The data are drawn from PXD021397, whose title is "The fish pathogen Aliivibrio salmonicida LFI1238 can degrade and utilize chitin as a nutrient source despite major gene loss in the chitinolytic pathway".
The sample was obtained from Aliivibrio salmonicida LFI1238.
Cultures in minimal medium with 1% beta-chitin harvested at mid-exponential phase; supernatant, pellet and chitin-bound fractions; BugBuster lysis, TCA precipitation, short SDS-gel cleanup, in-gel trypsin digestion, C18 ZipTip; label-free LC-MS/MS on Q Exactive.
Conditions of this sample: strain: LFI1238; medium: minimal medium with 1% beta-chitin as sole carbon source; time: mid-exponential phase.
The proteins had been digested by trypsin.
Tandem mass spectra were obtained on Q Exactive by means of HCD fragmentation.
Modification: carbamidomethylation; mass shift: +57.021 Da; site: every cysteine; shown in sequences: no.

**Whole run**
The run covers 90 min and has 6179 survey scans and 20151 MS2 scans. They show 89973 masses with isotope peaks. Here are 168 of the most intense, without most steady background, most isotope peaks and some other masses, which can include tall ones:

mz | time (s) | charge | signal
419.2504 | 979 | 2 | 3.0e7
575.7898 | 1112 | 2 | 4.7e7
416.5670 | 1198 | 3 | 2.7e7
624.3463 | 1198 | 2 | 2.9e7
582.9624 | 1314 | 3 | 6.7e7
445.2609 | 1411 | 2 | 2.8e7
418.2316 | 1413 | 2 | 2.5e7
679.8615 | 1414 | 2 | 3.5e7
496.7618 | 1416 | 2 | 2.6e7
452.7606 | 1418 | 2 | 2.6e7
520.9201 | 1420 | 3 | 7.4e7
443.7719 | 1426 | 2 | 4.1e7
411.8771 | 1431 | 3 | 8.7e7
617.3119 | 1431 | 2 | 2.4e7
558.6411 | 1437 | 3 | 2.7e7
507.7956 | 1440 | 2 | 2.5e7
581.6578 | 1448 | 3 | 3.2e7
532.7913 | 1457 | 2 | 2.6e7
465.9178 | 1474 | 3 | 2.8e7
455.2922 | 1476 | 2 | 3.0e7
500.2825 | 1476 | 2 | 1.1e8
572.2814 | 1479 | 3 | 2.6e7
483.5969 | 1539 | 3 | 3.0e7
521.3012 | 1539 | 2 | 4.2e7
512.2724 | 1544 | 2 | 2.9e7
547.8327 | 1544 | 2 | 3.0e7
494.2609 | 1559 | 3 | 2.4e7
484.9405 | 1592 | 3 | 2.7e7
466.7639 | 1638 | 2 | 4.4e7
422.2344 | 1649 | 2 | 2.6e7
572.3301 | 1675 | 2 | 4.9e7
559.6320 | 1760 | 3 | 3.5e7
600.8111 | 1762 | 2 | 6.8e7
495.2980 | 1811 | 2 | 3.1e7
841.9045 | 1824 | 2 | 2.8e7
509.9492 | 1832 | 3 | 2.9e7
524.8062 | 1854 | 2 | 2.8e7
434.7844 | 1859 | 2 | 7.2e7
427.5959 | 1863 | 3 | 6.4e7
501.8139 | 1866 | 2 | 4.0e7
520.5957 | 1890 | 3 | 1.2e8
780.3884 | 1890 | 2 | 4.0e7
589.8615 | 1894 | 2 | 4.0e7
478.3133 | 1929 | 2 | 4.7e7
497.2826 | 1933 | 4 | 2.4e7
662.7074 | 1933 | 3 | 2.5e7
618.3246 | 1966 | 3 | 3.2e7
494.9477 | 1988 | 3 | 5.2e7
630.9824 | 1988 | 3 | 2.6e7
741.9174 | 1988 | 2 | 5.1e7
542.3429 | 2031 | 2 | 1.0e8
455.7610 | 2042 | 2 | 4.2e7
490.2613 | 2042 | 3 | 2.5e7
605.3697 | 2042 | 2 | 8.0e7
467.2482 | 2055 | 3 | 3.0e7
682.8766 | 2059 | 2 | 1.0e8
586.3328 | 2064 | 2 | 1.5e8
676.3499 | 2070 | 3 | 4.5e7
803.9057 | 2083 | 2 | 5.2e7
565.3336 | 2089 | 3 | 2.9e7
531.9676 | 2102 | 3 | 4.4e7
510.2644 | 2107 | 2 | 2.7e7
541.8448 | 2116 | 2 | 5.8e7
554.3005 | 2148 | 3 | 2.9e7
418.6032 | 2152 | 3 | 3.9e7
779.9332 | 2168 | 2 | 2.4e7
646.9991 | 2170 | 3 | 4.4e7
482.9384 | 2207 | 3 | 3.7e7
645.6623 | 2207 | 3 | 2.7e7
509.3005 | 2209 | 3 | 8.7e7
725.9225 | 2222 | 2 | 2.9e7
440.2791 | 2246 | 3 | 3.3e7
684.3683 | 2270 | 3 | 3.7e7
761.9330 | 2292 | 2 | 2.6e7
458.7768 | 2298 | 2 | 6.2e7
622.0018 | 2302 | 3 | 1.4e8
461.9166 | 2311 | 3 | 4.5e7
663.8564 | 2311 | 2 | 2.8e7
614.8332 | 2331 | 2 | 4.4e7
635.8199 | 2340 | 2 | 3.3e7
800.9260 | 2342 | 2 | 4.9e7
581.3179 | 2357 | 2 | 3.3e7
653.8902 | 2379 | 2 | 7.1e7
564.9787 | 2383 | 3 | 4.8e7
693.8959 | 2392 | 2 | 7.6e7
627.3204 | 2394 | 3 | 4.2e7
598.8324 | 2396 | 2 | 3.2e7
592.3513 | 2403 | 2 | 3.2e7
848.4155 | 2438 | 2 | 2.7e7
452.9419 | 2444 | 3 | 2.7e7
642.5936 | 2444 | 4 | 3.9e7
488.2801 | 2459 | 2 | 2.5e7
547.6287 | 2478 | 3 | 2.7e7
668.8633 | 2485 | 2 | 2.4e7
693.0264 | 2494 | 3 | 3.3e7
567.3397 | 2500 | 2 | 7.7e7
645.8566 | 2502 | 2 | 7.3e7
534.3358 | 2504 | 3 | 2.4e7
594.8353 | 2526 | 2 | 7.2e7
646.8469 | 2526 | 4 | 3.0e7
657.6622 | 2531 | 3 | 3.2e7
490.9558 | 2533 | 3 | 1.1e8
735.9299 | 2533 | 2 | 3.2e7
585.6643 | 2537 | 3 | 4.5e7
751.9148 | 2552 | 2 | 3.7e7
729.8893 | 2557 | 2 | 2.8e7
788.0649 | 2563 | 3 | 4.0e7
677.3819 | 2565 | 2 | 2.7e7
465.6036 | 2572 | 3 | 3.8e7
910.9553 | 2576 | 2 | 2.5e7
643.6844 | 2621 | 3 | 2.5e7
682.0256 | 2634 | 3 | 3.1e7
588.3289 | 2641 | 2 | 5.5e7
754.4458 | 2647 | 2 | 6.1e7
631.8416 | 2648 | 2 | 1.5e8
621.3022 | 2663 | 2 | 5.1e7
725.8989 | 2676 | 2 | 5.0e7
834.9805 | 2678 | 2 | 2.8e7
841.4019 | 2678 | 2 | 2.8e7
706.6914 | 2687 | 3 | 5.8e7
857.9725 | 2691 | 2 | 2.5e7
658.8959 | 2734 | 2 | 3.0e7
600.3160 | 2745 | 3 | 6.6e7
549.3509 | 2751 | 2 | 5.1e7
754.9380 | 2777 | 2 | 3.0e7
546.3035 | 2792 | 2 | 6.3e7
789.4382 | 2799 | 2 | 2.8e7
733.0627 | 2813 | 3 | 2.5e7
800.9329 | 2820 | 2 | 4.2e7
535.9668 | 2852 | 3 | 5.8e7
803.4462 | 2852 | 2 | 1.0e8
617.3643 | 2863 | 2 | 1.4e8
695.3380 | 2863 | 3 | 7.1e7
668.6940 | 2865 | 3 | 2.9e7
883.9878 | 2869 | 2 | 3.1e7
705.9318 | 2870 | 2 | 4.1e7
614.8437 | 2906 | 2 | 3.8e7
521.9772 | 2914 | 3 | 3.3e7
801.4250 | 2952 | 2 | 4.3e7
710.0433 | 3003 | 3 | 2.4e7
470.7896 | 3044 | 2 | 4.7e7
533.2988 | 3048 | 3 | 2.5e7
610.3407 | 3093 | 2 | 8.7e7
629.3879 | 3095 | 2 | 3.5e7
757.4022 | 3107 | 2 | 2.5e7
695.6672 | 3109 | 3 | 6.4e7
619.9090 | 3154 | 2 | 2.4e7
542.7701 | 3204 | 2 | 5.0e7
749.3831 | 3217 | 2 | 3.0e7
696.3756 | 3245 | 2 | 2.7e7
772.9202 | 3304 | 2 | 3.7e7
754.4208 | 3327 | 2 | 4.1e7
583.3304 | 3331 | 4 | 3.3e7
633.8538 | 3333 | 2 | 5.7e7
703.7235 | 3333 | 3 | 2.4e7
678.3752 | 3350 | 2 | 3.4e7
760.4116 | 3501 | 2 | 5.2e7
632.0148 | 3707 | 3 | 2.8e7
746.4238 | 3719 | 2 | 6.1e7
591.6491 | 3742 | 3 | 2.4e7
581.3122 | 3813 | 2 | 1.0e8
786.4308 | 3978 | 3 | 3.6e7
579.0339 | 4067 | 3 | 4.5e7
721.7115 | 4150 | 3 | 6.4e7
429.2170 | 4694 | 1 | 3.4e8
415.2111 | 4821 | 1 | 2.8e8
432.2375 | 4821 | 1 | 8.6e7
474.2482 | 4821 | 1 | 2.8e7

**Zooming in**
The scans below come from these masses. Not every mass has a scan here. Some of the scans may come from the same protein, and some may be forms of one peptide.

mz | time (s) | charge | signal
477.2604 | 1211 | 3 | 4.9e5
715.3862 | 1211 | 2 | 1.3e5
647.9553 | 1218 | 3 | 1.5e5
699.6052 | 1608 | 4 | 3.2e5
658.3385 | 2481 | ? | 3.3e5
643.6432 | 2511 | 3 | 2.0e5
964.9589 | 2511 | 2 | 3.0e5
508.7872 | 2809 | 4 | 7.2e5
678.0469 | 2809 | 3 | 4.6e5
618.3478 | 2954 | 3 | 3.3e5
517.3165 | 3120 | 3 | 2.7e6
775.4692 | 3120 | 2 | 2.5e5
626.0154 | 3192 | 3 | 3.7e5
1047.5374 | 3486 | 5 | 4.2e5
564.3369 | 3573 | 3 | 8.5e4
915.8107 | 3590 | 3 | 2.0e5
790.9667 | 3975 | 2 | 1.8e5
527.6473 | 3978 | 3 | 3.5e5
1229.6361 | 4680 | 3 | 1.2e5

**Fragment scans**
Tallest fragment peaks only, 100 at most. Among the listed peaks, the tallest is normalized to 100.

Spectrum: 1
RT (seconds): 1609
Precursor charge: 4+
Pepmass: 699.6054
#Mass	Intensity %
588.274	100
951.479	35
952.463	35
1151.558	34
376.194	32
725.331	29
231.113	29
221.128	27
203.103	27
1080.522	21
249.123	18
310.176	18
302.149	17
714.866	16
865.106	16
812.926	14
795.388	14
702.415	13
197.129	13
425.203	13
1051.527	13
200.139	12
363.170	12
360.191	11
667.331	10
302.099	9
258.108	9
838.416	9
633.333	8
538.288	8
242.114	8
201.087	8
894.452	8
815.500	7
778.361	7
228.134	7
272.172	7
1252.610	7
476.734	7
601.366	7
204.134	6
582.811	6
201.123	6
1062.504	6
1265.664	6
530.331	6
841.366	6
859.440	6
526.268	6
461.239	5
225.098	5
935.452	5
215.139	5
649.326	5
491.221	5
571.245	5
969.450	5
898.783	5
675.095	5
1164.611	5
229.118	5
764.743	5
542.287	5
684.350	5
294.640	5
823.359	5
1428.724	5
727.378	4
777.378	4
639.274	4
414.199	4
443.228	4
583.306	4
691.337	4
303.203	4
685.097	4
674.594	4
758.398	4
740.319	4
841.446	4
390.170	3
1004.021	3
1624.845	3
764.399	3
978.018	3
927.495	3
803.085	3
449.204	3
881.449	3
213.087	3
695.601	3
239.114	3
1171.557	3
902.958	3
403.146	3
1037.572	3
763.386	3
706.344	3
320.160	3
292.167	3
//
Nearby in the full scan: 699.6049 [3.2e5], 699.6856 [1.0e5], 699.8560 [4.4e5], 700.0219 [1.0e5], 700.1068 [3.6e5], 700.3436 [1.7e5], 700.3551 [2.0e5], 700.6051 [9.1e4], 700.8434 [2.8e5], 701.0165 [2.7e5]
Fragment ions: 376.19 is y3 +SNR, 491.22 is y4 +D, 588.27 is y5 +P, 294.64 is y5²⁺, 725.33 is y6 +H, 363.17 is y6²⁺, 838.42 is y7 +L, 952.46 is y8 +N, 476.73 is y8²⁺, 1051.53 is y9 +V, 526.27 is y9²⁺, 1164.61 is y10 +L, 582.81 is y10²⁺, 1265.66 is y11 +T, 633.33 is y11²⁺, 1428.72 is y12 +Y, 714.87 is y12²⁺, 764.40 is y13²⁺ +V, 1624.85 is y14 +P, 812.93 is y14²⁺, 542.29 is y14³⁺, 927.50 is y16²⁺ +TK, 978.02 is y17²⁺ +T, 764.74 is y20³⁺ +LSH, 803.09 is y21³⁺ +D, 865.11 is y23³⁺ +GE, 898.78 is y24³⁺ +T, 203.10 is b2 +TT, 841.37 is b8, 1171.56 is b11 +TTK, 684.35 is b13²⁺ +PV, 571.25 is y5-NH3, 242.11 is b3-H2O, 823.36 is b8-H2O, 197.13 is internal PV, 200.14 is internal NL-CO, 201.12 is internal LS, 213.09 is internal PD, 215.14 is internal TL, 225.10 is internal SH, 228.13 is internal NL, 229.12 is internal DL, 239.11 is internal HT, 302.10 is internal GED, 360.19 is internal PVY, 403.15 is internal TGED, 461.24 is internal PVYT
Candidate peptides:
#1 TTGEDLSHTTKPVYTLVNLHPDSNR (0.99)
From: Lipoprotein (VSAL_I2106, B6EI53)

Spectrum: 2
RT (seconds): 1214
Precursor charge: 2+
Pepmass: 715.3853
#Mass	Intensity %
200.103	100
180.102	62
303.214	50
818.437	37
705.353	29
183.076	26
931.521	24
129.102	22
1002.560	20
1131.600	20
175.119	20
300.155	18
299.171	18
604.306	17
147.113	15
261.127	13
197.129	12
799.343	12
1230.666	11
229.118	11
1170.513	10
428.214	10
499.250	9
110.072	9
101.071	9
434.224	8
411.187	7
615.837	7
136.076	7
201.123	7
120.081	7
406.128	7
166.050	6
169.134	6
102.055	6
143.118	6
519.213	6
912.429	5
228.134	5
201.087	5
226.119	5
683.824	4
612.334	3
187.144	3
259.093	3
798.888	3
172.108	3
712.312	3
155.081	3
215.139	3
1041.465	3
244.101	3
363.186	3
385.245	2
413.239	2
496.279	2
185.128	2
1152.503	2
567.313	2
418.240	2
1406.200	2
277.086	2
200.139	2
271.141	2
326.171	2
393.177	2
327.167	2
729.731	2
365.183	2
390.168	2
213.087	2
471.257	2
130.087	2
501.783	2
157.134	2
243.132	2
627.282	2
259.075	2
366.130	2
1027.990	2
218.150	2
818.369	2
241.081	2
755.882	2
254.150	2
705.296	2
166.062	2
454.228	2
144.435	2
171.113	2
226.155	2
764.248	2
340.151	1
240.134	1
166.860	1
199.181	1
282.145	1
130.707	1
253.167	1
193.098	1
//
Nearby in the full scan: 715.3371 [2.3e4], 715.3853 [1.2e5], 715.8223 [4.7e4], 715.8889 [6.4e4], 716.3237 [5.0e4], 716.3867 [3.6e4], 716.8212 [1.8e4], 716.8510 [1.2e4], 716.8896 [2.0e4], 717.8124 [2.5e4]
Fragment ions: 175.12 is y1 +R, 303.21 is y2 +K, 418.24 is y3 +D, 604.31 is y5 +GE, 705.35 is y6 +T, 818.44 is y7 +L, 931.52 is y8 +I, 1002.56 is y9 +A, 501.78 is y9²⁺, 1131.60 is y10 +E, 1230.67 is y11 +V, 615.84 is y11²⁺, 200.10 is b2 +AQ, 299.17 is b3 +V, 428.21 is b4 +E, 499.25 is b5 +A, 612.33 is b6 +I, 183.08 is b2-NH3, 282.15 is b3-NH3, 411.19 is b4-NH3, 172.11 is a2, 471.26 is a5, 157.13 is internal AI-CO, 185.13 is internal AI, 187.14 is internal LT-CO, 197.13 is internal LT-H2O, 200.14 is internal QV-CO, 201.09 is internal EA, 201.12 is internal VE-CO, 215.14 is internal LT, 228.13 is internal QV, 229.12 is internal VE, 300.16 is internal VEA, 385.25 is internal ILTG, 413.24 is internal VEAI, 101.07 is Q immonium, 102.06 is E immonium
Candidate peptides:
#1 AQVEAILTGEDKR (0.99)
From: Phospho-2-dehydro-3-deoxyheptonate aldolase (aroH, B6EN02)
Likely interfering peptide: LM[Oxidation]EEISYDASEK, charge 2, m/z 715.82; its peaks: 147.11 is y1, 261.13 is b2, 363.19 is y3, 390.17 is b3, 434.22 is y4, 519.21 is b4, 712.31 is y6, 799.34 is y7, 912.43 is y8, 1170.51 is y10

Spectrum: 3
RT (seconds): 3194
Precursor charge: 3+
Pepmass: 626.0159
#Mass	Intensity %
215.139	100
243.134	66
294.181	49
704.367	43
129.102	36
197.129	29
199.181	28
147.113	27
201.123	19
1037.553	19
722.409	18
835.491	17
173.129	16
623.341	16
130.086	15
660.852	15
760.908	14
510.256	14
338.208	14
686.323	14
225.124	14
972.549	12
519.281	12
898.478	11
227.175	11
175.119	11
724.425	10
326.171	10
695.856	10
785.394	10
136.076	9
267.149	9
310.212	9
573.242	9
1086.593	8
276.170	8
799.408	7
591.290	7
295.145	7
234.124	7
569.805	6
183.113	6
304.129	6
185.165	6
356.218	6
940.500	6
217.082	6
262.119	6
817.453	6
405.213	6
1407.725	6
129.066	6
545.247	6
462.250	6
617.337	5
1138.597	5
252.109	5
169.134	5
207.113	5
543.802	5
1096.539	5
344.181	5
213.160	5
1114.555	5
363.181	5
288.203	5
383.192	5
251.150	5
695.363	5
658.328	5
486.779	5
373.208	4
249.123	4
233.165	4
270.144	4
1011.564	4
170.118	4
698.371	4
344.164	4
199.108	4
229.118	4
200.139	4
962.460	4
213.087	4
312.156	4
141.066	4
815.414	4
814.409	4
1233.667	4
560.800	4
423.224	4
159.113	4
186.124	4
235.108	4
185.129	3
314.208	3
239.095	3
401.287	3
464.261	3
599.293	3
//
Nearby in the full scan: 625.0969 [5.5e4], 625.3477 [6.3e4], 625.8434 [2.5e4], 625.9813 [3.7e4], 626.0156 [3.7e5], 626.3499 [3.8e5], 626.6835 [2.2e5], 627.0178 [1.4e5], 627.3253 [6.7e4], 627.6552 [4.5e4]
Fragment ions: 147.11 is y1 +K, 294.18 is y2 +F, 423.22 is y3 +E, 510.26 is y4 +S, 623.34 is y5 +L, 722.41 is y6 +V, 835.49 is y7 +L, 972.55 is y8 +H, 486.78 is y8²⁺, 1086.59 is y9 +N, 543.80 is y9²⁺, 1233.67 is y10 +F, 617.34 is y10²⁺, 660.85 is y11²⁺ +S, 1407.73 is y12 +S, 704.37 is y12²⁺, 760.91 is y13²⁺ +I, 817.45 is y14²⁺ +I, 243.13 is b2 +EL, 356.22 is b3 +I, 129.10 is y1-H2O, 130.09 is y1-NH3, 276.17 is y2-H2O, 405.21 is y3-H2O, 695.36 is y12-H2O²⁺, 695.86 is y12-NH3²⁺, 225.12 is b2-H2O, 338.21 is b3-H2O, 215.14 is a2, 173.13 is internal IS-CO, 183.11 is internal IS-H2O, 185.17 is internal LV-CO, 199.18 is internal LI-CO, 201.12 is internal IS, 207.11 is internal SF-CO, 213.16 is internal LV, 217.08 is internal SE, 227.18 is internal LI, 234.12 is internal FN-CO, 235.11 is internal SF, 251.15 is internal HL, 252.11 is internal NH, 262.12 is internal FN, 314.21 is internal IIS, 464.26 is internal NHLV
Candidate peptides:
#1 ELIISSFNHLVLSEFK (0.99)
From: Glycerophosphoryl diester phosphodiesterase (VSAL_II0337, B6EQW1)
Likely interfering peptide: LETVFFTPTDWHLLR, charge 3, m/z 625.67; its peaks: 175.12 is y1, 288.20 is y2, 344.18 is b3, 401.29 is y3, 724.43 is y5, 940.50 is y7, 1037.55 is y8, 1138.60 is y9

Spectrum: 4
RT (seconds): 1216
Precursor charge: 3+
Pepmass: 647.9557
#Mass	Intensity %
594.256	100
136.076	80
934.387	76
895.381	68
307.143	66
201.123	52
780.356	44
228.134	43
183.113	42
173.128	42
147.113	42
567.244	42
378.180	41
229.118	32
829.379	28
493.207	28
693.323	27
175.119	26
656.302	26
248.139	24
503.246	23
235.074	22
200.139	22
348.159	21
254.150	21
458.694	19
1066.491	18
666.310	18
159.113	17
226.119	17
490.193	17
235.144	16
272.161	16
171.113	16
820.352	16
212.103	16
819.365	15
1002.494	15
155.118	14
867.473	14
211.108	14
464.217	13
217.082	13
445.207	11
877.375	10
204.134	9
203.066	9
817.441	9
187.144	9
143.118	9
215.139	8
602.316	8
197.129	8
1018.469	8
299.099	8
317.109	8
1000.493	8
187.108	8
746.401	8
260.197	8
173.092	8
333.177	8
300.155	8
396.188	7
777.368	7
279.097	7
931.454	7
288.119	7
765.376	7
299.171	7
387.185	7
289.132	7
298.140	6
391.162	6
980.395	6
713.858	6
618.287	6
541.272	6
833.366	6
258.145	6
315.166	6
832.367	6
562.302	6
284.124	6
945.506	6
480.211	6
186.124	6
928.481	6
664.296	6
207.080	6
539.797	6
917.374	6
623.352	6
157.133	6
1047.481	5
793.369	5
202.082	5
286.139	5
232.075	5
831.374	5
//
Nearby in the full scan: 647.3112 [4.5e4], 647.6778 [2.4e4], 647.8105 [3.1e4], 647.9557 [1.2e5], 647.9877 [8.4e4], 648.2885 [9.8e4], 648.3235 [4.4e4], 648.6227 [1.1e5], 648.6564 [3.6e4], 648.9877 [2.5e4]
Fragment ions: 147.11 is y1 +K, 307.14 is y2 +C, 378.18 is y3 +A, 493.21 is y4 +D, 594.26 is y5 +T, 693.32 is y6 +V, 780.36 is y7 +S, 895.38 is y8 +D, 202.08 is b3 +GGS, 317.11 is b4 +D, 445.21 is b5 +K, 656.30 is b7 +PN, 819.37 is b8 +Y, 934.39 is b9 +D, 1047.48 is b10 +I, 289.13 is y2-H2O, 877.38 is y8-H2O, 299.10 is b4-H2O, 458.69 is b9-H2O²⁺, 288.12 is internal TDA, 387.19 is internal VTDA, 490.19 is internal PNYD, 136.08 is Y immonium
Candidate peptides:
#1 GGSDKPNYDIDSVTDACK (0.99)
From: Phospho-2-dehydro-3-deoxyheptonate aldolase (aroH, B6EN02)
Likely interfering peptide: VTAVEAKEDGIYVSM[Oxidation]EGK, charge 3, m/z 647.99; its peaks: 201.12 is b2, 204.13 is y2, 272.16 is b3, 333.18 is y3, 480.21 is y4, 567.24 is y5, 666.31 is y6, 829.38 is y7, 1000.49 is b10

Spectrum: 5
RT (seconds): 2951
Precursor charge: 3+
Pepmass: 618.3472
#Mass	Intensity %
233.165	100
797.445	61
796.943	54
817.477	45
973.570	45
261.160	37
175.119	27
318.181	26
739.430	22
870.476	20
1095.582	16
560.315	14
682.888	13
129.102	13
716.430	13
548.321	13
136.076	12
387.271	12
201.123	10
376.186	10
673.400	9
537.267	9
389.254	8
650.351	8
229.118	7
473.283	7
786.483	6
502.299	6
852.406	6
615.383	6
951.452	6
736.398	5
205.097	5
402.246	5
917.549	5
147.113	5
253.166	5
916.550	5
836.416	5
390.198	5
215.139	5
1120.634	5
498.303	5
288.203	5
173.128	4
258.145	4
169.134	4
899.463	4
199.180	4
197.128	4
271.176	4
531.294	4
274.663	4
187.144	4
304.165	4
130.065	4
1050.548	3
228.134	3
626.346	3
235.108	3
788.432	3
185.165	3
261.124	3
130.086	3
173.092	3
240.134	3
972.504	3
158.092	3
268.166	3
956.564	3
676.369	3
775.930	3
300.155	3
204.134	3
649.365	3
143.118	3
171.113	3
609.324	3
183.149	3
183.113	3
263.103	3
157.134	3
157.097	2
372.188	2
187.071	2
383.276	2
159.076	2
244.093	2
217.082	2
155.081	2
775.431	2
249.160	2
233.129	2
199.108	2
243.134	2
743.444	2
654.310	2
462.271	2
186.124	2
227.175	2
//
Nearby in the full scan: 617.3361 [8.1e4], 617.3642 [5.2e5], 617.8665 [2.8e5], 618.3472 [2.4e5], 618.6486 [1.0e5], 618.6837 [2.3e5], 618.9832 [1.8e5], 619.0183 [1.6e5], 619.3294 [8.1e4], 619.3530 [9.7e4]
Fragment ions: 175.12 is y1 +R, 288.20 is y2 +L, 548.32 is y4 +PY, 274.66 is y4²⁺, 649.37 is y5 +T, 736.40 is y6 +S, 899.46 is y7 +Y, 1095.58 is y9 +PV, 626.35 is y10²⁺ +R, 682.89 is y11²⁺ +L, 739.43 is y12²⁺ +I, 796.94 is y13²⁺ +D, 870.48 is y14²⁺ +F, 261.16 is b2 +LF, 376.19 is b3 +D, 158.09 is y1-NH3, 271.18 is y2-NH3, 531.29 is y4-NH3, 788.43 is y13-NH3²⁺, 233.17 is a2, 169.13 is internal PV-CO, 171.11 is internal TP-CO, 197.13 is internal PV, 199.11 is internal TP, 199.18 is internal IL-CO, 201.12 is internal DI-CO, 227.18 is internal IL, 229.12 is internal DI, 233.13 is internal PY-CO, 235.11 is internal FD-CO, 261.12 is internal PY, 263.10 is internal FD, 383.28 is internal ILR, 498.30 is internal DILR, 136.08 is Y immonium, 797.45 is y13²⁺ M+1
Candidate peptides:
#1 LFDILRPVYSTPYLR (0.99)
From: Lipoprotein (VSAL_II0324, B6EQV0)
Likely interfering peptide: LFGVTTLDVIR, charge 2, m/z 617.37; its peaks: 318.18 is b3, 387.27 is y3, 502.30 is y4, 615.38 is y5, 716.43 is y6, 817.48 is y7, 916.55 is y8, 973.57 is y9, 1120.63 is y10

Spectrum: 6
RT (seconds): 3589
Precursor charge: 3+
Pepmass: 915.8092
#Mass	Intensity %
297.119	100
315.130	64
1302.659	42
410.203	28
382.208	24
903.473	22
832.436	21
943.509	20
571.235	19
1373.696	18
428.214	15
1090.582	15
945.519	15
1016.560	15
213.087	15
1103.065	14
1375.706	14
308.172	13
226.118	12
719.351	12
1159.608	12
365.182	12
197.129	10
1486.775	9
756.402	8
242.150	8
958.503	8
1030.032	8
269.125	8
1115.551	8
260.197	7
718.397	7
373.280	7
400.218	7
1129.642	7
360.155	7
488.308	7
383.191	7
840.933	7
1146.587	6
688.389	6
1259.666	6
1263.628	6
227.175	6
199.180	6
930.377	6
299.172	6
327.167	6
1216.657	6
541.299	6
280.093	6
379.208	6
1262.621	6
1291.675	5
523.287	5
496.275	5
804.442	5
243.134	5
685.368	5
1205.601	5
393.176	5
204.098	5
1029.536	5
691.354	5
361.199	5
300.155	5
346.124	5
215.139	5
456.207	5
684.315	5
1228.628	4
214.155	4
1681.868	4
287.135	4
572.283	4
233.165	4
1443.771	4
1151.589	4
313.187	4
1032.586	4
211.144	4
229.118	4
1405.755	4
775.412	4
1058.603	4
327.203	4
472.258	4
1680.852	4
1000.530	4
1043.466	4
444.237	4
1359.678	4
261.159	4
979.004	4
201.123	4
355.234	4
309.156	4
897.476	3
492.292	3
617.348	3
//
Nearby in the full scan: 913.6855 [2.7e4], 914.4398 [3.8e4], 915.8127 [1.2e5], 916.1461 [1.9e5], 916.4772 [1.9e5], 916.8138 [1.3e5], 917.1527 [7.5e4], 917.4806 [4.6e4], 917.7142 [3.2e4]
Fragment ions: no ion series assigned
Candidate peptides: unidentified

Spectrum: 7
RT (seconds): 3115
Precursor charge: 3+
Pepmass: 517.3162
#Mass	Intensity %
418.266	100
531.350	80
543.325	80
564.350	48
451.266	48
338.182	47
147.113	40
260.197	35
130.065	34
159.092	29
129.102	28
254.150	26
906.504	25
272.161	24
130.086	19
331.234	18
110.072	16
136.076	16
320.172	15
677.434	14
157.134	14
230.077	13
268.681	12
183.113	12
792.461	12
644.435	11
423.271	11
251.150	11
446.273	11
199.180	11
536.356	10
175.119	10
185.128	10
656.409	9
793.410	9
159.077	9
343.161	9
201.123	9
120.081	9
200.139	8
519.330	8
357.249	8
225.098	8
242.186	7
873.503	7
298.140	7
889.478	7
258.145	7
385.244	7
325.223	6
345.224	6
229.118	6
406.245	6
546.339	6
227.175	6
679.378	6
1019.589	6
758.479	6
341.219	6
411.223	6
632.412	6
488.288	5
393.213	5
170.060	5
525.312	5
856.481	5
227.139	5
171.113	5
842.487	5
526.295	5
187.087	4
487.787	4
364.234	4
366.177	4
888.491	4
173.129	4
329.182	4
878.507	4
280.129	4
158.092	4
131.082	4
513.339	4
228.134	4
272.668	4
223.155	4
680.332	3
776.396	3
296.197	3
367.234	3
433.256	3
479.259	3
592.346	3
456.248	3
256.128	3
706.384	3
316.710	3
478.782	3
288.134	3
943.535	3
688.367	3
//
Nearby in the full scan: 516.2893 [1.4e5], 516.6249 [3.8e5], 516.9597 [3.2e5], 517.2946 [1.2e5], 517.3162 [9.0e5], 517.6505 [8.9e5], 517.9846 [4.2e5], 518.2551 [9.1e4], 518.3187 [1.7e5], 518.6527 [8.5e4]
Fragment ions: 147.11 is y1 +K, 260.20 is y2 +L, 331.23 is y3 +A, 418.27 is y4 +S, 531.35 is y5 +I, 644.44 is y6 +L, 758.48 is y7 +N, 873.50 is y8 +D, 201.12 is b2 +LS, 338.18 is b3 +H, 451.27 is b4 +L, 564.35 is b5 +L, 677.43 is b6 +I, 792.46 is b7 +D, 906.50 is b8 +N, 1019.59 is b9 +L, 129.10 is y1-H2O, 130.09 is y1-NH3, 242.19 is y2-H2O, 513.34 is y5-H2O, 856.48 is y8-NH3, 183.11 is b2-H2O, 320.17 is b3-H2O, 433.26 is b4-H2O, 546.34 is b5-H2O, 888.49 is b8-H2O, 889.48 is b8-NH3, 173.13 is a2, 423.27 is a4, 536.36 is a5, 878.51 is a8, 131.08 is internal SA-CO, 157.13 is internal AL-CO, 159.08 is internal SA, 185.13 is internal AL, 199.18 is internal LL-CO, 200.14 is internal NL-CO, 223.16 is internal HL-CO, 225.10 is internal SH, 227.18 is internal LL, 228.13 is internal NL, 229.12 is internal ID, 230.08 is internal DN, 251.15 is internal HL, 254.15 is internal ISA-H2O, 272.16 is internal ISA, 341.22 is internal NLI, 343.16 is internal IDN, 364.23 is internal HLL, 385.24 is internal LISA, 456.25 is internal LIDN, 110.07 is H immonium
Candidate peptides:
#1 LSHLLIDNLISALK (0.99)
From: Glycerophosphoryl diester phosphodiesterase (VSAL_II0337, B6EQW1)

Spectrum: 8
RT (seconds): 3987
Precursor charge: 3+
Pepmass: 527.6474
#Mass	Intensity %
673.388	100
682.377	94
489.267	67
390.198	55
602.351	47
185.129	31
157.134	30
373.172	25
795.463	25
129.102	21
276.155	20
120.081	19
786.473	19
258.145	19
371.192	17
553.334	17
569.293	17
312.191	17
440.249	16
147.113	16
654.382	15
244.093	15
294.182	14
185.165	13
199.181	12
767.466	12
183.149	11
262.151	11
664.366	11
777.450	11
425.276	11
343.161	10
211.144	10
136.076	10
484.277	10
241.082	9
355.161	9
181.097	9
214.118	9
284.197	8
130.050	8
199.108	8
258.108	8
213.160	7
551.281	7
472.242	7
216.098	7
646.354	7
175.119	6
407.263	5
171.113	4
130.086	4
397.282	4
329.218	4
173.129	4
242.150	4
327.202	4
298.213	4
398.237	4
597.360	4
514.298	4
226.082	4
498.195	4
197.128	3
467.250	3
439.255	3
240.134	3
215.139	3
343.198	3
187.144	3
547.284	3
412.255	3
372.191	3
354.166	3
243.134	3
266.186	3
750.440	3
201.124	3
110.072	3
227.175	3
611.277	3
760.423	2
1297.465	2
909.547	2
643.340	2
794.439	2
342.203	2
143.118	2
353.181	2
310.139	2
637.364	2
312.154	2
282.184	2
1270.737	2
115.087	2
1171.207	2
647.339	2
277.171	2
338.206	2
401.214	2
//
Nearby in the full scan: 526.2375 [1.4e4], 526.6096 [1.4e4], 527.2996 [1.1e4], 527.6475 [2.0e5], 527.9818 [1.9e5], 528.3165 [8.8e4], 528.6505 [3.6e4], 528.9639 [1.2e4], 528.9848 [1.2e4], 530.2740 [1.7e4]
Fragment ions: 147.11 is y1 +K, 276.16 is y2 +E, 390.20 is y3 +N, 489.27 is y4 +V, 602.35 is y5 +L, 673.39 is y6 +A, 786.47 is y7 +I, 211.14 is b2 +LP, 312.19 is b3 +T, 425.28 is b4 +I, 553.33 is b5 +Q, 682.38 is b6 +E, 795.46 is b7 +L, 129.10 is y1-H2O, 130.09 is y1-NH3, 258.15 is y2-H2O, 372.19 is y3-H2O, 373.17 is y3-NH3, 472.24 is y4-NH3, 294.18 is b3-H2O, 407.26 is b4-H2O, 664.37 is b6-H2O, 777.45 is b7-H2O, 183.15 is a2, 284.20 is a3, 397.28 is a4, 654.38 is a6, 767.47 is a7, 157.13 is internal IA-CO, 171.11 is internal PT-CO, 181.10 is internal PT-H2O, 185.13 is internal IA, 185.17 is internal LV-CO, 187.14 is internal TI-CO, 197.13 is internal TI-H2O, 199.11 is internal PT, 199.18 is internal LI-CO, 213.16 is internal LV, 214.12 is internal VN, 215.14 is internal TI, 216.10 is internal NE-CO, 226.08 is internal NE-H2O, 227.18 is internal LI, 242.15 is internal IQ, 243.13 is internal EL, 244.09 is internal NE, 258.11 is internal QE, 298.21 is internal LIA, 327.20 is internal LVN, 343.16 is internal VNE, 343.20 is internal TIQ, 353.18 is internal IQE-H2O, 371.19 is internal IQE, 398.24 is internal ALVN, 440.25 is internal PTIQ, 484.28 is internal IQEL, 569.29 is internal PTIQE
Candidate peptides:
#1 LPTIQELIALVNEK (0.99)
From: Glycerophosphoryl diester phosphodiesterase (VSAL_II0337, B6EQW1)

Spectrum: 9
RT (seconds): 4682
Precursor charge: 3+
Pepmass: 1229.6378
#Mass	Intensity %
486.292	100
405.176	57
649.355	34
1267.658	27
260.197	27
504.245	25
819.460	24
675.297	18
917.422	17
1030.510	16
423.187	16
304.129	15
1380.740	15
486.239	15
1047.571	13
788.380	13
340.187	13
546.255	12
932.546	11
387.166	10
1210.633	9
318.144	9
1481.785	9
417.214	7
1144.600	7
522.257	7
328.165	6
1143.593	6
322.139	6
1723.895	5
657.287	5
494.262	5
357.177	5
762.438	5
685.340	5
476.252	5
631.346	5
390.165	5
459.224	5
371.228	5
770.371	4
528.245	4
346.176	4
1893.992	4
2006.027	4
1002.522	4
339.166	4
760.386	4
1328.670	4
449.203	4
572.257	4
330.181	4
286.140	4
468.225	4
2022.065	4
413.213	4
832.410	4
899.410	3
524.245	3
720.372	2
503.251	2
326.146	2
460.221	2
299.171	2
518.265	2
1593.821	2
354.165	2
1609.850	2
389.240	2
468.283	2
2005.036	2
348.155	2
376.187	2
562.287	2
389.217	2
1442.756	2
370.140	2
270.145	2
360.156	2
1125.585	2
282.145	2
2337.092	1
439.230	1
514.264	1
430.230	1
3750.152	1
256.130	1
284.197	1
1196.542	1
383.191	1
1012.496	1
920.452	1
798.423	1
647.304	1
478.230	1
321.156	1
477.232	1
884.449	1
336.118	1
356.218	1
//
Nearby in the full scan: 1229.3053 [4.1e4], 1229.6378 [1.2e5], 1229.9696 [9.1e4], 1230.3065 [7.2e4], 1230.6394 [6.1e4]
Fragment ions: 260.20 is y2 +IK, 389.24 is y3 +E, 486.29 is y4 +P, 649.36 is y5 +Y, 762.44 is y6 +L, 819.46 is y7 +G, 932.55 is y8 +I, 1047.57 is y9 +D, 1210.63 is y10 +Y, 1267.66 is y11 +G, 1380.74 is y12 +L, 1481.79 is y13 +T, 1609.85 is y14 +Q, 1723.90 is y15 +N, 1893.99 is y17 +GL, 2022.07 is y18 +Q, 322.14 is b3 +SSF, 423.19 is b4 +T, 522.26 is b5 +V, 1196.54 is b11, 371.23 is y3-H2O, 468.28 is y4-H2O, 631.35 is y5-H2O, 2005.04 is y18-NH3, 1002.52 is y18-H2O²⁺, 304.13 is b3-H2O, 405.18 is b4-H2O, 504.25 is b5-H2O, 920.45 is b9-H2O, 494.26 is a5, 284.20 is internal IGL, 286.14 is internal DIG, 299.17 is internal IQG, 328.17 is internal PTF-H2O, 336.12 is internal GYD, 340.19 is internal PEI, 346.18 is internal PTF, 348.16 is internal FAE, 356.22 is internal IEL, 390.17 is internal YPE, 413.21 is internal QGLN, 417.21 is internal PTFA, 449.20 is internal TFAE, 503.25 is internal LYPE, 546.26 is internal PTFAE, 675.30 is internal PTFAEE, 2006.03 is y18-NH3 M+1
Candidate peptides:
#1 SSFTVPTFAEEIELIQGLNQTLGYDIGLYPEIK via the M+1 peak (0.90)
From: glycerophosphodiester phosphodiesterase (glpQ, B6EMY9)

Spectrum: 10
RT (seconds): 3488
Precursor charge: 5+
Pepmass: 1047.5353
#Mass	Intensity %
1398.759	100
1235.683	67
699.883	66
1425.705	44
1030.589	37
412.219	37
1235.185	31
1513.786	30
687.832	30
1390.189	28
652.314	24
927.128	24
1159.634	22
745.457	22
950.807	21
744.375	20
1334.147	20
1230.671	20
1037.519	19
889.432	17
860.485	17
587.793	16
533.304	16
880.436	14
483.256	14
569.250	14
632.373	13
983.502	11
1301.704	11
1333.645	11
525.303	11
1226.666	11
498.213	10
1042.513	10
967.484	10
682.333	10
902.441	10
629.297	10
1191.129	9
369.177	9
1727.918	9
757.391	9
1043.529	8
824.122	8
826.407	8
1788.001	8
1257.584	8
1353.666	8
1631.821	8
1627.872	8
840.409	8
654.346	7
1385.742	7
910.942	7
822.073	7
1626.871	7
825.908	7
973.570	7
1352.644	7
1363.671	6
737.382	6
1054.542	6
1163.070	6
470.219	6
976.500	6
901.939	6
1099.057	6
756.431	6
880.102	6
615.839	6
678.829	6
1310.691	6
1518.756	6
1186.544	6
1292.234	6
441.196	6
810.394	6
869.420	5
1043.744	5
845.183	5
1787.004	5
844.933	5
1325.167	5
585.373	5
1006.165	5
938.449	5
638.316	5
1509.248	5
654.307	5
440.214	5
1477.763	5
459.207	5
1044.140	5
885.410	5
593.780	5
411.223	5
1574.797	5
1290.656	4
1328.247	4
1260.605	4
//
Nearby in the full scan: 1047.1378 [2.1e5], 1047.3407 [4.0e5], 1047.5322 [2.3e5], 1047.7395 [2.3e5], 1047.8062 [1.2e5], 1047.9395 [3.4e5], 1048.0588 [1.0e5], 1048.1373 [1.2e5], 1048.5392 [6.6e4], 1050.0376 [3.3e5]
Fragment ions: no ion series assigned
Candidate peptides: no confident match

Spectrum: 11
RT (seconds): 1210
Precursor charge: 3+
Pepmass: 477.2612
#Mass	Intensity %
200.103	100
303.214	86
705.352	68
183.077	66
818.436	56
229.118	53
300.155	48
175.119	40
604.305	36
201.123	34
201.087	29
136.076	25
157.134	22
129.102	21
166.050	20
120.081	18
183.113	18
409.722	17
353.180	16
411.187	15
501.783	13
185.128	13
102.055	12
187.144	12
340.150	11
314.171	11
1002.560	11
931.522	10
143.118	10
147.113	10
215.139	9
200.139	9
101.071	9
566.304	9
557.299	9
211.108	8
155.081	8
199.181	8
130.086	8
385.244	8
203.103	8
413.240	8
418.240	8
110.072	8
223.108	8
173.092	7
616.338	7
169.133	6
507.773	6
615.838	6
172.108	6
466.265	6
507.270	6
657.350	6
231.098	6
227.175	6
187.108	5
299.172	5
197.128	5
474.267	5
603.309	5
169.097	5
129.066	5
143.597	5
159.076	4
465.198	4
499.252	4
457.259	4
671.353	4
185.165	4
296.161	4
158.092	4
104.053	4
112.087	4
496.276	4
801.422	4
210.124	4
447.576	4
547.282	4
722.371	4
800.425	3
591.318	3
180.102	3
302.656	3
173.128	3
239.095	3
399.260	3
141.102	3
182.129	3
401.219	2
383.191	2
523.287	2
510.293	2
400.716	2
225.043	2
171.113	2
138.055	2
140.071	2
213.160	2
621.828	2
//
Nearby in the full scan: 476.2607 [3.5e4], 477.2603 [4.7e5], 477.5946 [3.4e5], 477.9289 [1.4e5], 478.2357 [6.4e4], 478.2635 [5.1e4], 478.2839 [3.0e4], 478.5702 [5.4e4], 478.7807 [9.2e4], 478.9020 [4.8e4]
Same neutral mass as scan 2, in a different charge state and at about the same time. The peaks in common include scan 2's y3, y5, y6, y7, y8, y9, y9²⁺ and y11²⁺.
Fragment ions: 175.12 is y1 +R, 303.21 is y2 +K, 418.24 is y3 +D, 547.28 is y4 +E, 604.31 is y5 +G, 302.66 is y5²⁺, 705.35 is y6 +T, 353.18 is y6²⁺, 818.44 is y7 +L, 409.72 is y7²⁺, 931.52 is y8 +I, 466.27 is y8²⁺, 1002.56 is y9 +A, 501.78 is y9²⁺, 566.30 is y10²⁺ +E, 615.84 is y11²⁺ +V, 200.10 is b2 +AQ, 299.17 is b3 +V, 499.25 is b5 +EA, 158.09 is y1-NH3, 143.60 is y2-NH3²⁺, 800.43 is y7-H2O, 400.72 is y7-H2O²⁺, 457.26 is y8-H2O²⁺, 557.30 is y10-H2O²⁺, 671.35 is y12-NH3²⁺, 183.08 is b2-NH3, 411.19 is b4-NH3, 172.11 is a2, 157.13 is internal AI-CO, 159.08 is internal TG, 173.09 is internal EA-CO, 185.13 is internal AI, 187.14 is internal LT-CO, 197.13 is internal LT-H2O, 199.18 is internal IL-CO, 201.09 is internal EA, 201.12 is internal VE-CO, 211.11 is internal VE-H2O, 215.14 is internal LT, 227.18 is internal IL, 229.12 is internal VE, 296.16 is internal EAI-H2O, 300.16 is internal VEA, 314.17 is internal EAI, 385.24 is internal ILTG, 399.26 is internal AILT, 413.24 is internal VEAI, 101.07 is Q immonium, 102.06 is E immonium, 112.09 is R-NH3 immonium, 616.34 is y11²⁺ M+1
Candidate peptides:
#1 AQVEAILTGEDKR (0.99)
From: Phospho-2-dehydro-3-deoxyheptonate aldolase (aroH, B6EN02)

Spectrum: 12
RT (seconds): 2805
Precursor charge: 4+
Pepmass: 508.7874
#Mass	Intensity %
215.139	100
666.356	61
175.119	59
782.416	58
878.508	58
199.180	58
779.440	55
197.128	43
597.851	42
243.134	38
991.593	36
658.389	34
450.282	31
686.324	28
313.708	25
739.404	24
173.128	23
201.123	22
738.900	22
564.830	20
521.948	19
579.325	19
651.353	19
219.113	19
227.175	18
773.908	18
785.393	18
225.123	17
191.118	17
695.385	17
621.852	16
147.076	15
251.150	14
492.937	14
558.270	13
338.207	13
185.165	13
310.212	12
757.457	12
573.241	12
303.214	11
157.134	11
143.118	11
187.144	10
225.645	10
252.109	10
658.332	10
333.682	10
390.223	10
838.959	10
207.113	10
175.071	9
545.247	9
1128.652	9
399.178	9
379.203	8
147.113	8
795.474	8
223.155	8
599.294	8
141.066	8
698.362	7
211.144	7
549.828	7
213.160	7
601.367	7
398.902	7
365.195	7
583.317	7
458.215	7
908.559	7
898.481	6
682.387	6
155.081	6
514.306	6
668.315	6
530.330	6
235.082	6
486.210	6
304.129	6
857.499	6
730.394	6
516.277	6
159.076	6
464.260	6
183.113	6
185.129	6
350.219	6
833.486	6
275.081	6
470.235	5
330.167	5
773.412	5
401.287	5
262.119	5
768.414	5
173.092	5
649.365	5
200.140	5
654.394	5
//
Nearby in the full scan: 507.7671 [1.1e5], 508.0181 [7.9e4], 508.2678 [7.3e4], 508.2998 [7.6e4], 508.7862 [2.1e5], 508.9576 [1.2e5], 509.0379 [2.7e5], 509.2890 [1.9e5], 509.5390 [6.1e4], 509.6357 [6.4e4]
Relative to scan 3, the neutral mass is about 156.09 Da heavier. The peaks in common include scan 3's b2. Moved by the same mass: that scan's y1 to 303.21 (y2 here), y2 to 450.28 (y3 here), y3 to 579.33 (y4 here), y4 to 666.36 (y5 here), y5 to 779.44 (y6 here).
Fragment ions: 175.12 is y1 +R, 303.21 is y2 +K, 450.28 is y3 +F, 225.65 is y3²⁺, 579.33 is y4 +E, 666.36 is y5 +S, 333.68 is y5²⁺, 779.44 is y6 +L, 390.22 is y6²⁺, 878.51 is y7 +V, 991.59 is y8 +L, 1128.65 is y9 +H, 564.83 is y9²⁺, 621.85 is y10²⁺ +N, 695.39 is y11²⁺ +F, 738.90 is y12²⁺ +S, 492.94 is y12³⁺, 782.42 is y13²⁺ +S, 521.95 is y13³⁺, 838.96 is y14²⁺ +I, 243.13 is b2 +EL, 730.39 is y12-NH3²⁺, 773.41 is y13-H2O²⁺, 773.91 is y13-NH3²⁺, 225.12 is b2-H2O, 338.21 is b3-H2O, 215.14 is a2, 147.08 is internal SS-CO, 173.13 is internal IS-CO, 175.07 is internal SS, 183.11 is internal IS-H2O, 185.17 is internal LV-CO, 199.18 is internal LI-CO, 201.12 is internal IS, 213.16 is internal LV, 223.16 is internal HL-CO, 227.18 is internal LI, 251.15 is internal HL, 252.11 is internal NH, 262.12 is internal FN, 330.17 is internal LSE, 350.22 is internal HLV, 365.20 is internal NHL, 399.18 is internal FNH, 464.26 is internal NHLV, 486.21 is internal SFNH, 739.40 is y12²⁺ M+1
Candidate peptides:
#1 ELIISSFNHLVLSEFKR (0.99)
From: Glycerophosphoryl diester phosphodiesterase (VSAL_II0337, B6EQW1)
Likely interfering peptide: AVCNLPLVGAELIR, charge 3, m/z 508.96; its peaks: 401.29 is y3, 530.33 is y4, 558.27 is b5, 601.37 is y5, 658.39 is y6, 757.46 is y7

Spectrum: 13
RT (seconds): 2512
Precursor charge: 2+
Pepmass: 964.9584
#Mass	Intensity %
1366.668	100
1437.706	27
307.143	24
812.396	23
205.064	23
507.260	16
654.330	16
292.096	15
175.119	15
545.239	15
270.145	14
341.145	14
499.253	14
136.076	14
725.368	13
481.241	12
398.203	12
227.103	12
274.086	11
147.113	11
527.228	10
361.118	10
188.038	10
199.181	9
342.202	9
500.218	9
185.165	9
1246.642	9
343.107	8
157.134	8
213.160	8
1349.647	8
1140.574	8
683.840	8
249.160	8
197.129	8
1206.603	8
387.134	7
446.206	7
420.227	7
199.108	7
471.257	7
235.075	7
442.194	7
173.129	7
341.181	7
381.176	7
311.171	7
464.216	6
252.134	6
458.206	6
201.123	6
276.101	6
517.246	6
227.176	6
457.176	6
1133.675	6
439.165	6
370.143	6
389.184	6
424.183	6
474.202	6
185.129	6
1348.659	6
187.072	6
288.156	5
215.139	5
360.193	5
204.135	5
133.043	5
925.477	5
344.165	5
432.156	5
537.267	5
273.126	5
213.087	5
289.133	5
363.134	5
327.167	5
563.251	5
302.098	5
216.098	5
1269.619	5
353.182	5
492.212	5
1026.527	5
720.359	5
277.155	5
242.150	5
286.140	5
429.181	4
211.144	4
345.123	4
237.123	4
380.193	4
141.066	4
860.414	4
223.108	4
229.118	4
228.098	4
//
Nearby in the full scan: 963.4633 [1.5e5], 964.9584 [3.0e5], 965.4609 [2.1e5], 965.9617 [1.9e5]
Fragment ions: 147.11 is y1 +K, 307.14 is y2 +C, 420.23 is y3 +L, 507.26 is y4 +S, 654.33 is y5 +F, 725.37 is y6 +A, 812.40 is y7 +S, 925.48 is y8 +L, 1026.53 is y9 +T, 1140.57 is y10 +N, 1269.62 is y11 +E, 1366.67 is y12 +P, 683.84 is y12²⁺, 1437.71 is y13 +A, 205.06 is b2 +GM[Oxidation], 292.10 is b3 +S, 492.21 is b5 +SL, 563.25 is b6 +A, 289.13 is y2-H2O, 1348.66 is y12-H2O, 1349.65 is y12-NH3, 141.07 is b2-CH4SO, 228.10 is b3-CH4SO, 274.09 is b3-H2O, 361.12 is b4-H2O, 474.20 is b5-H2O, 499.25 is b6-CH4SO, 545.24 is b6-H2O, 464.22 is a5, 157.13 is internal LA-CO, 173.13 is internal SL-CO, 185.13 is internal LA, 197.13 is internal TL-H2O, 199.11 is internal PE-CO, 201.12 is internal SL, 215.14 is internal TL, 216.10 is internal NT, 227.10 is internal PE, 235.08 is internal M[Oxidation]S, 270.15 is internal SSL-H2O, 288.16 is internal SSL, 341.15 is internal PEN, 442.19 is internal PENT, 133.04 is C(cam) immonium
Candidate peptides:
#1 GM[Oxidation]SSLAPENTLSAFSLCK (0.99)
From: Glycerophosphoryl diester phosphodiesterase (VSAL_II0337, B6EQW1)

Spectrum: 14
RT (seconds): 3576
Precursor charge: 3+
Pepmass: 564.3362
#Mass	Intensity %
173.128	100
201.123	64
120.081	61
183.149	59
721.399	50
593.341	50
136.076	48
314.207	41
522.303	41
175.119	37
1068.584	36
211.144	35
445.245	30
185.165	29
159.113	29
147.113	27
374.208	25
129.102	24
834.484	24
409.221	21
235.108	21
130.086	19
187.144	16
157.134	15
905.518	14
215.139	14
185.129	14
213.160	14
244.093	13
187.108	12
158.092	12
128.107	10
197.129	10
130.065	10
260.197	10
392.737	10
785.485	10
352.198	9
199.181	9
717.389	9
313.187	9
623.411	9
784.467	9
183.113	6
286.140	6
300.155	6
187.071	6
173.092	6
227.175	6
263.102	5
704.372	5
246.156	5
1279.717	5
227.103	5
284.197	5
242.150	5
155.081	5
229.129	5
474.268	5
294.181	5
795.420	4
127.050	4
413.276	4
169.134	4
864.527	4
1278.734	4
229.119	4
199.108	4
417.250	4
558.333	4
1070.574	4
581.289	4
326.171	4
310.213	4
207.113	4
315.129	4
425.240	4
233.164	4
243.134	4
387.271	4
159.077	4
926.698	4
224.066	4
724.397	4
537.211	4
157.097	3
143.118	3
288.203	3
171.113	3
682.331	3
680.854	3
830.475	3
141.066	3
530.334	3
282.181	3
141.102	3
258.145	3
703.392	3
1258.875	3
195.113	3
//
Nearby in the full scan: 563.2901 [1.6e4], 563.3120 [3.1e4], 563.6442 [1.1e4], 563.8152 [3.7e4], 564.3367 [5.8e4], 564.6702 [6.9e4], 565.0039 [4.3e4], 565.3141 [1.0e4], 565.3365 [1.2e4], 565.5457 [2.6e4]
Fragment ions: 175.12 is y1 +R, 246.16 is y2 +A, 409.22 is y3 +Y, 522.30 is y4 +I, 593.34 is y5 +A, 721.40 is y6 +Q, 834.48 is y7 +I, 905.52 is y8 +A, 1068.58 is y9 +Y, 201.12 is b2 +SI, 314.21 is b3 +I, 413.28 is b4 +V, 623.41 is b6 +PI, 158.09 is y1-NH3, 229.13 is y2-NH3, 704.37 is y6-NH3, 183.11 is b2-H2O, 173.13 is a2, 558.33 is prec-H2O³⁺, 157.13 is internal AI-CO, 169.13 is internal VP-CO, 183.15 is internal PI-CO, 185.13 is internal AI, 185.17 is internal IV-CO, 197.13 is internal VP, 199.18 is internal II-CO, 207.11 is internal YA-CO, 211.14 is internal PI, 213.16 is internal IV, 227.18 is internal II, 235.11 is internal YA, 242.15 is internal IQ, 310.21 is internal IVP, 313.19 is internal AIQ, 374.21 is internal PIY, 445.25 is internal PIYA, 136.08 is Y immonium
Candidate peptides:
#1 SIIVPIYAIQAIYAR (0.99)
From: Stringent starvation protein B (sspB, B6ELI9)

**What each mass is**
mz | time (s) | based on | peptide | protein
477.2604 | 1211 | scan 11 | AQVEAILTGEDKR | aroH
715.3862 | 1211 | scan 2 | AQVEAILTGEDKR | aroH
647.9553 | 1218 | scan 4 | GGSDKPNYDIDSVTDACK | aroH
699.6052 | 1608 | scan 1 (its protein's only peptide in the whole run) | TTGEDLSHTTKPVYTLVNLHPDSNR | Lipoprotein (B6EI53) (rests on one peptide)
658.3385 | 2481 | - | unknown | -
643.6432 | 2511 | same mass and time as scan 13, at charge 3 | GM[Oxidation]SSLAPENTLSAFSLCK | Glycerophosphoryl diester phosphodiesterase (B6EQW1)
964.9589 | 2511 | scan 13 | GM[Oxidation]SSLAPENTLSAFSLCK | Glycerophosphoryl diester phosphodiesterase (B6EQW1)
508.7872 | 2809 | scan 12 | ELIISSFNHLVLSEFKR | Glycerophosphoryl diester phosphodiesterase (B6EQW1)
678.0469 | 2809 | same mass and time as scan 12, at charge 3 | ELIISSFNHLVLSEFKR | Glycerophosphoryl diester phosphodiesterase (B6EQW1)
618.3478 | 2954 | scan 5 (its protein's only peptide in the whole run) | LFDILRPVYSTPYLR | Lipoprotein (B6EQV0) (rests on one peptide)
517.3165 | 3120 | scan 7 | LSHLLIDNLISALK | Glycerophosphoryl diester phosphodiesterase (B6EQW1)
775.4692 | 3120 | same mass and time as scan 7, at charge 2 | LSHLLIDNLISALK | Glycerophosphoryl diester phosphodiesterase (B6EQW1)
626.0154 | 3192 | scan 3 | ELIISSFNHLVLSEFK | Glycerophosphoryl diester phosphodiesterase (B6EQW1)
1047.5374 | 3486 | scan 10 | unknown | -
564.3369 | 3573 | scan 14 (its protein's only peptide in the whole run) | SIIVPIYAIQAIYAR | sspB (rests on one peptide)
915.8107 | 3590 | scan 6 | unknown | -
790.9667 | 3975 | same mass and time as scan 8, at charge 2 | LPTIQELIALVNEK | Glycerophosphoryl diester phosphodiesterase (B6EQW1)
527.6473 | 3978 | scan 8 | LPTIQELIALVNEK | Glycerophosphoryl diester phosphodiesterase (B6EQW1)
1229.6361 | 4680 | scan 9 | SSFTVPTFAEEIELIQGLNQTLGYDIGLYPEIK via the M+1 peak | glpQ

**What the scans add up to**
- Scans 2, 4 and 11: 2 peptides of Phospho-2-dehydro-3-deoxyheptonate aldolase (aroH, B6EN02). These scans cover residues 41-53 and 235-252 of its 350 residues.
- Scans 3, 7, 8, 12 and 13: 5 peptides of Glycerophosphoryl diester phosphodiesterase (VSAL_II0337, B6EQW1). These scans cover residues 9-26, 89-102, 119-132 and 139-155 of its 245 residues.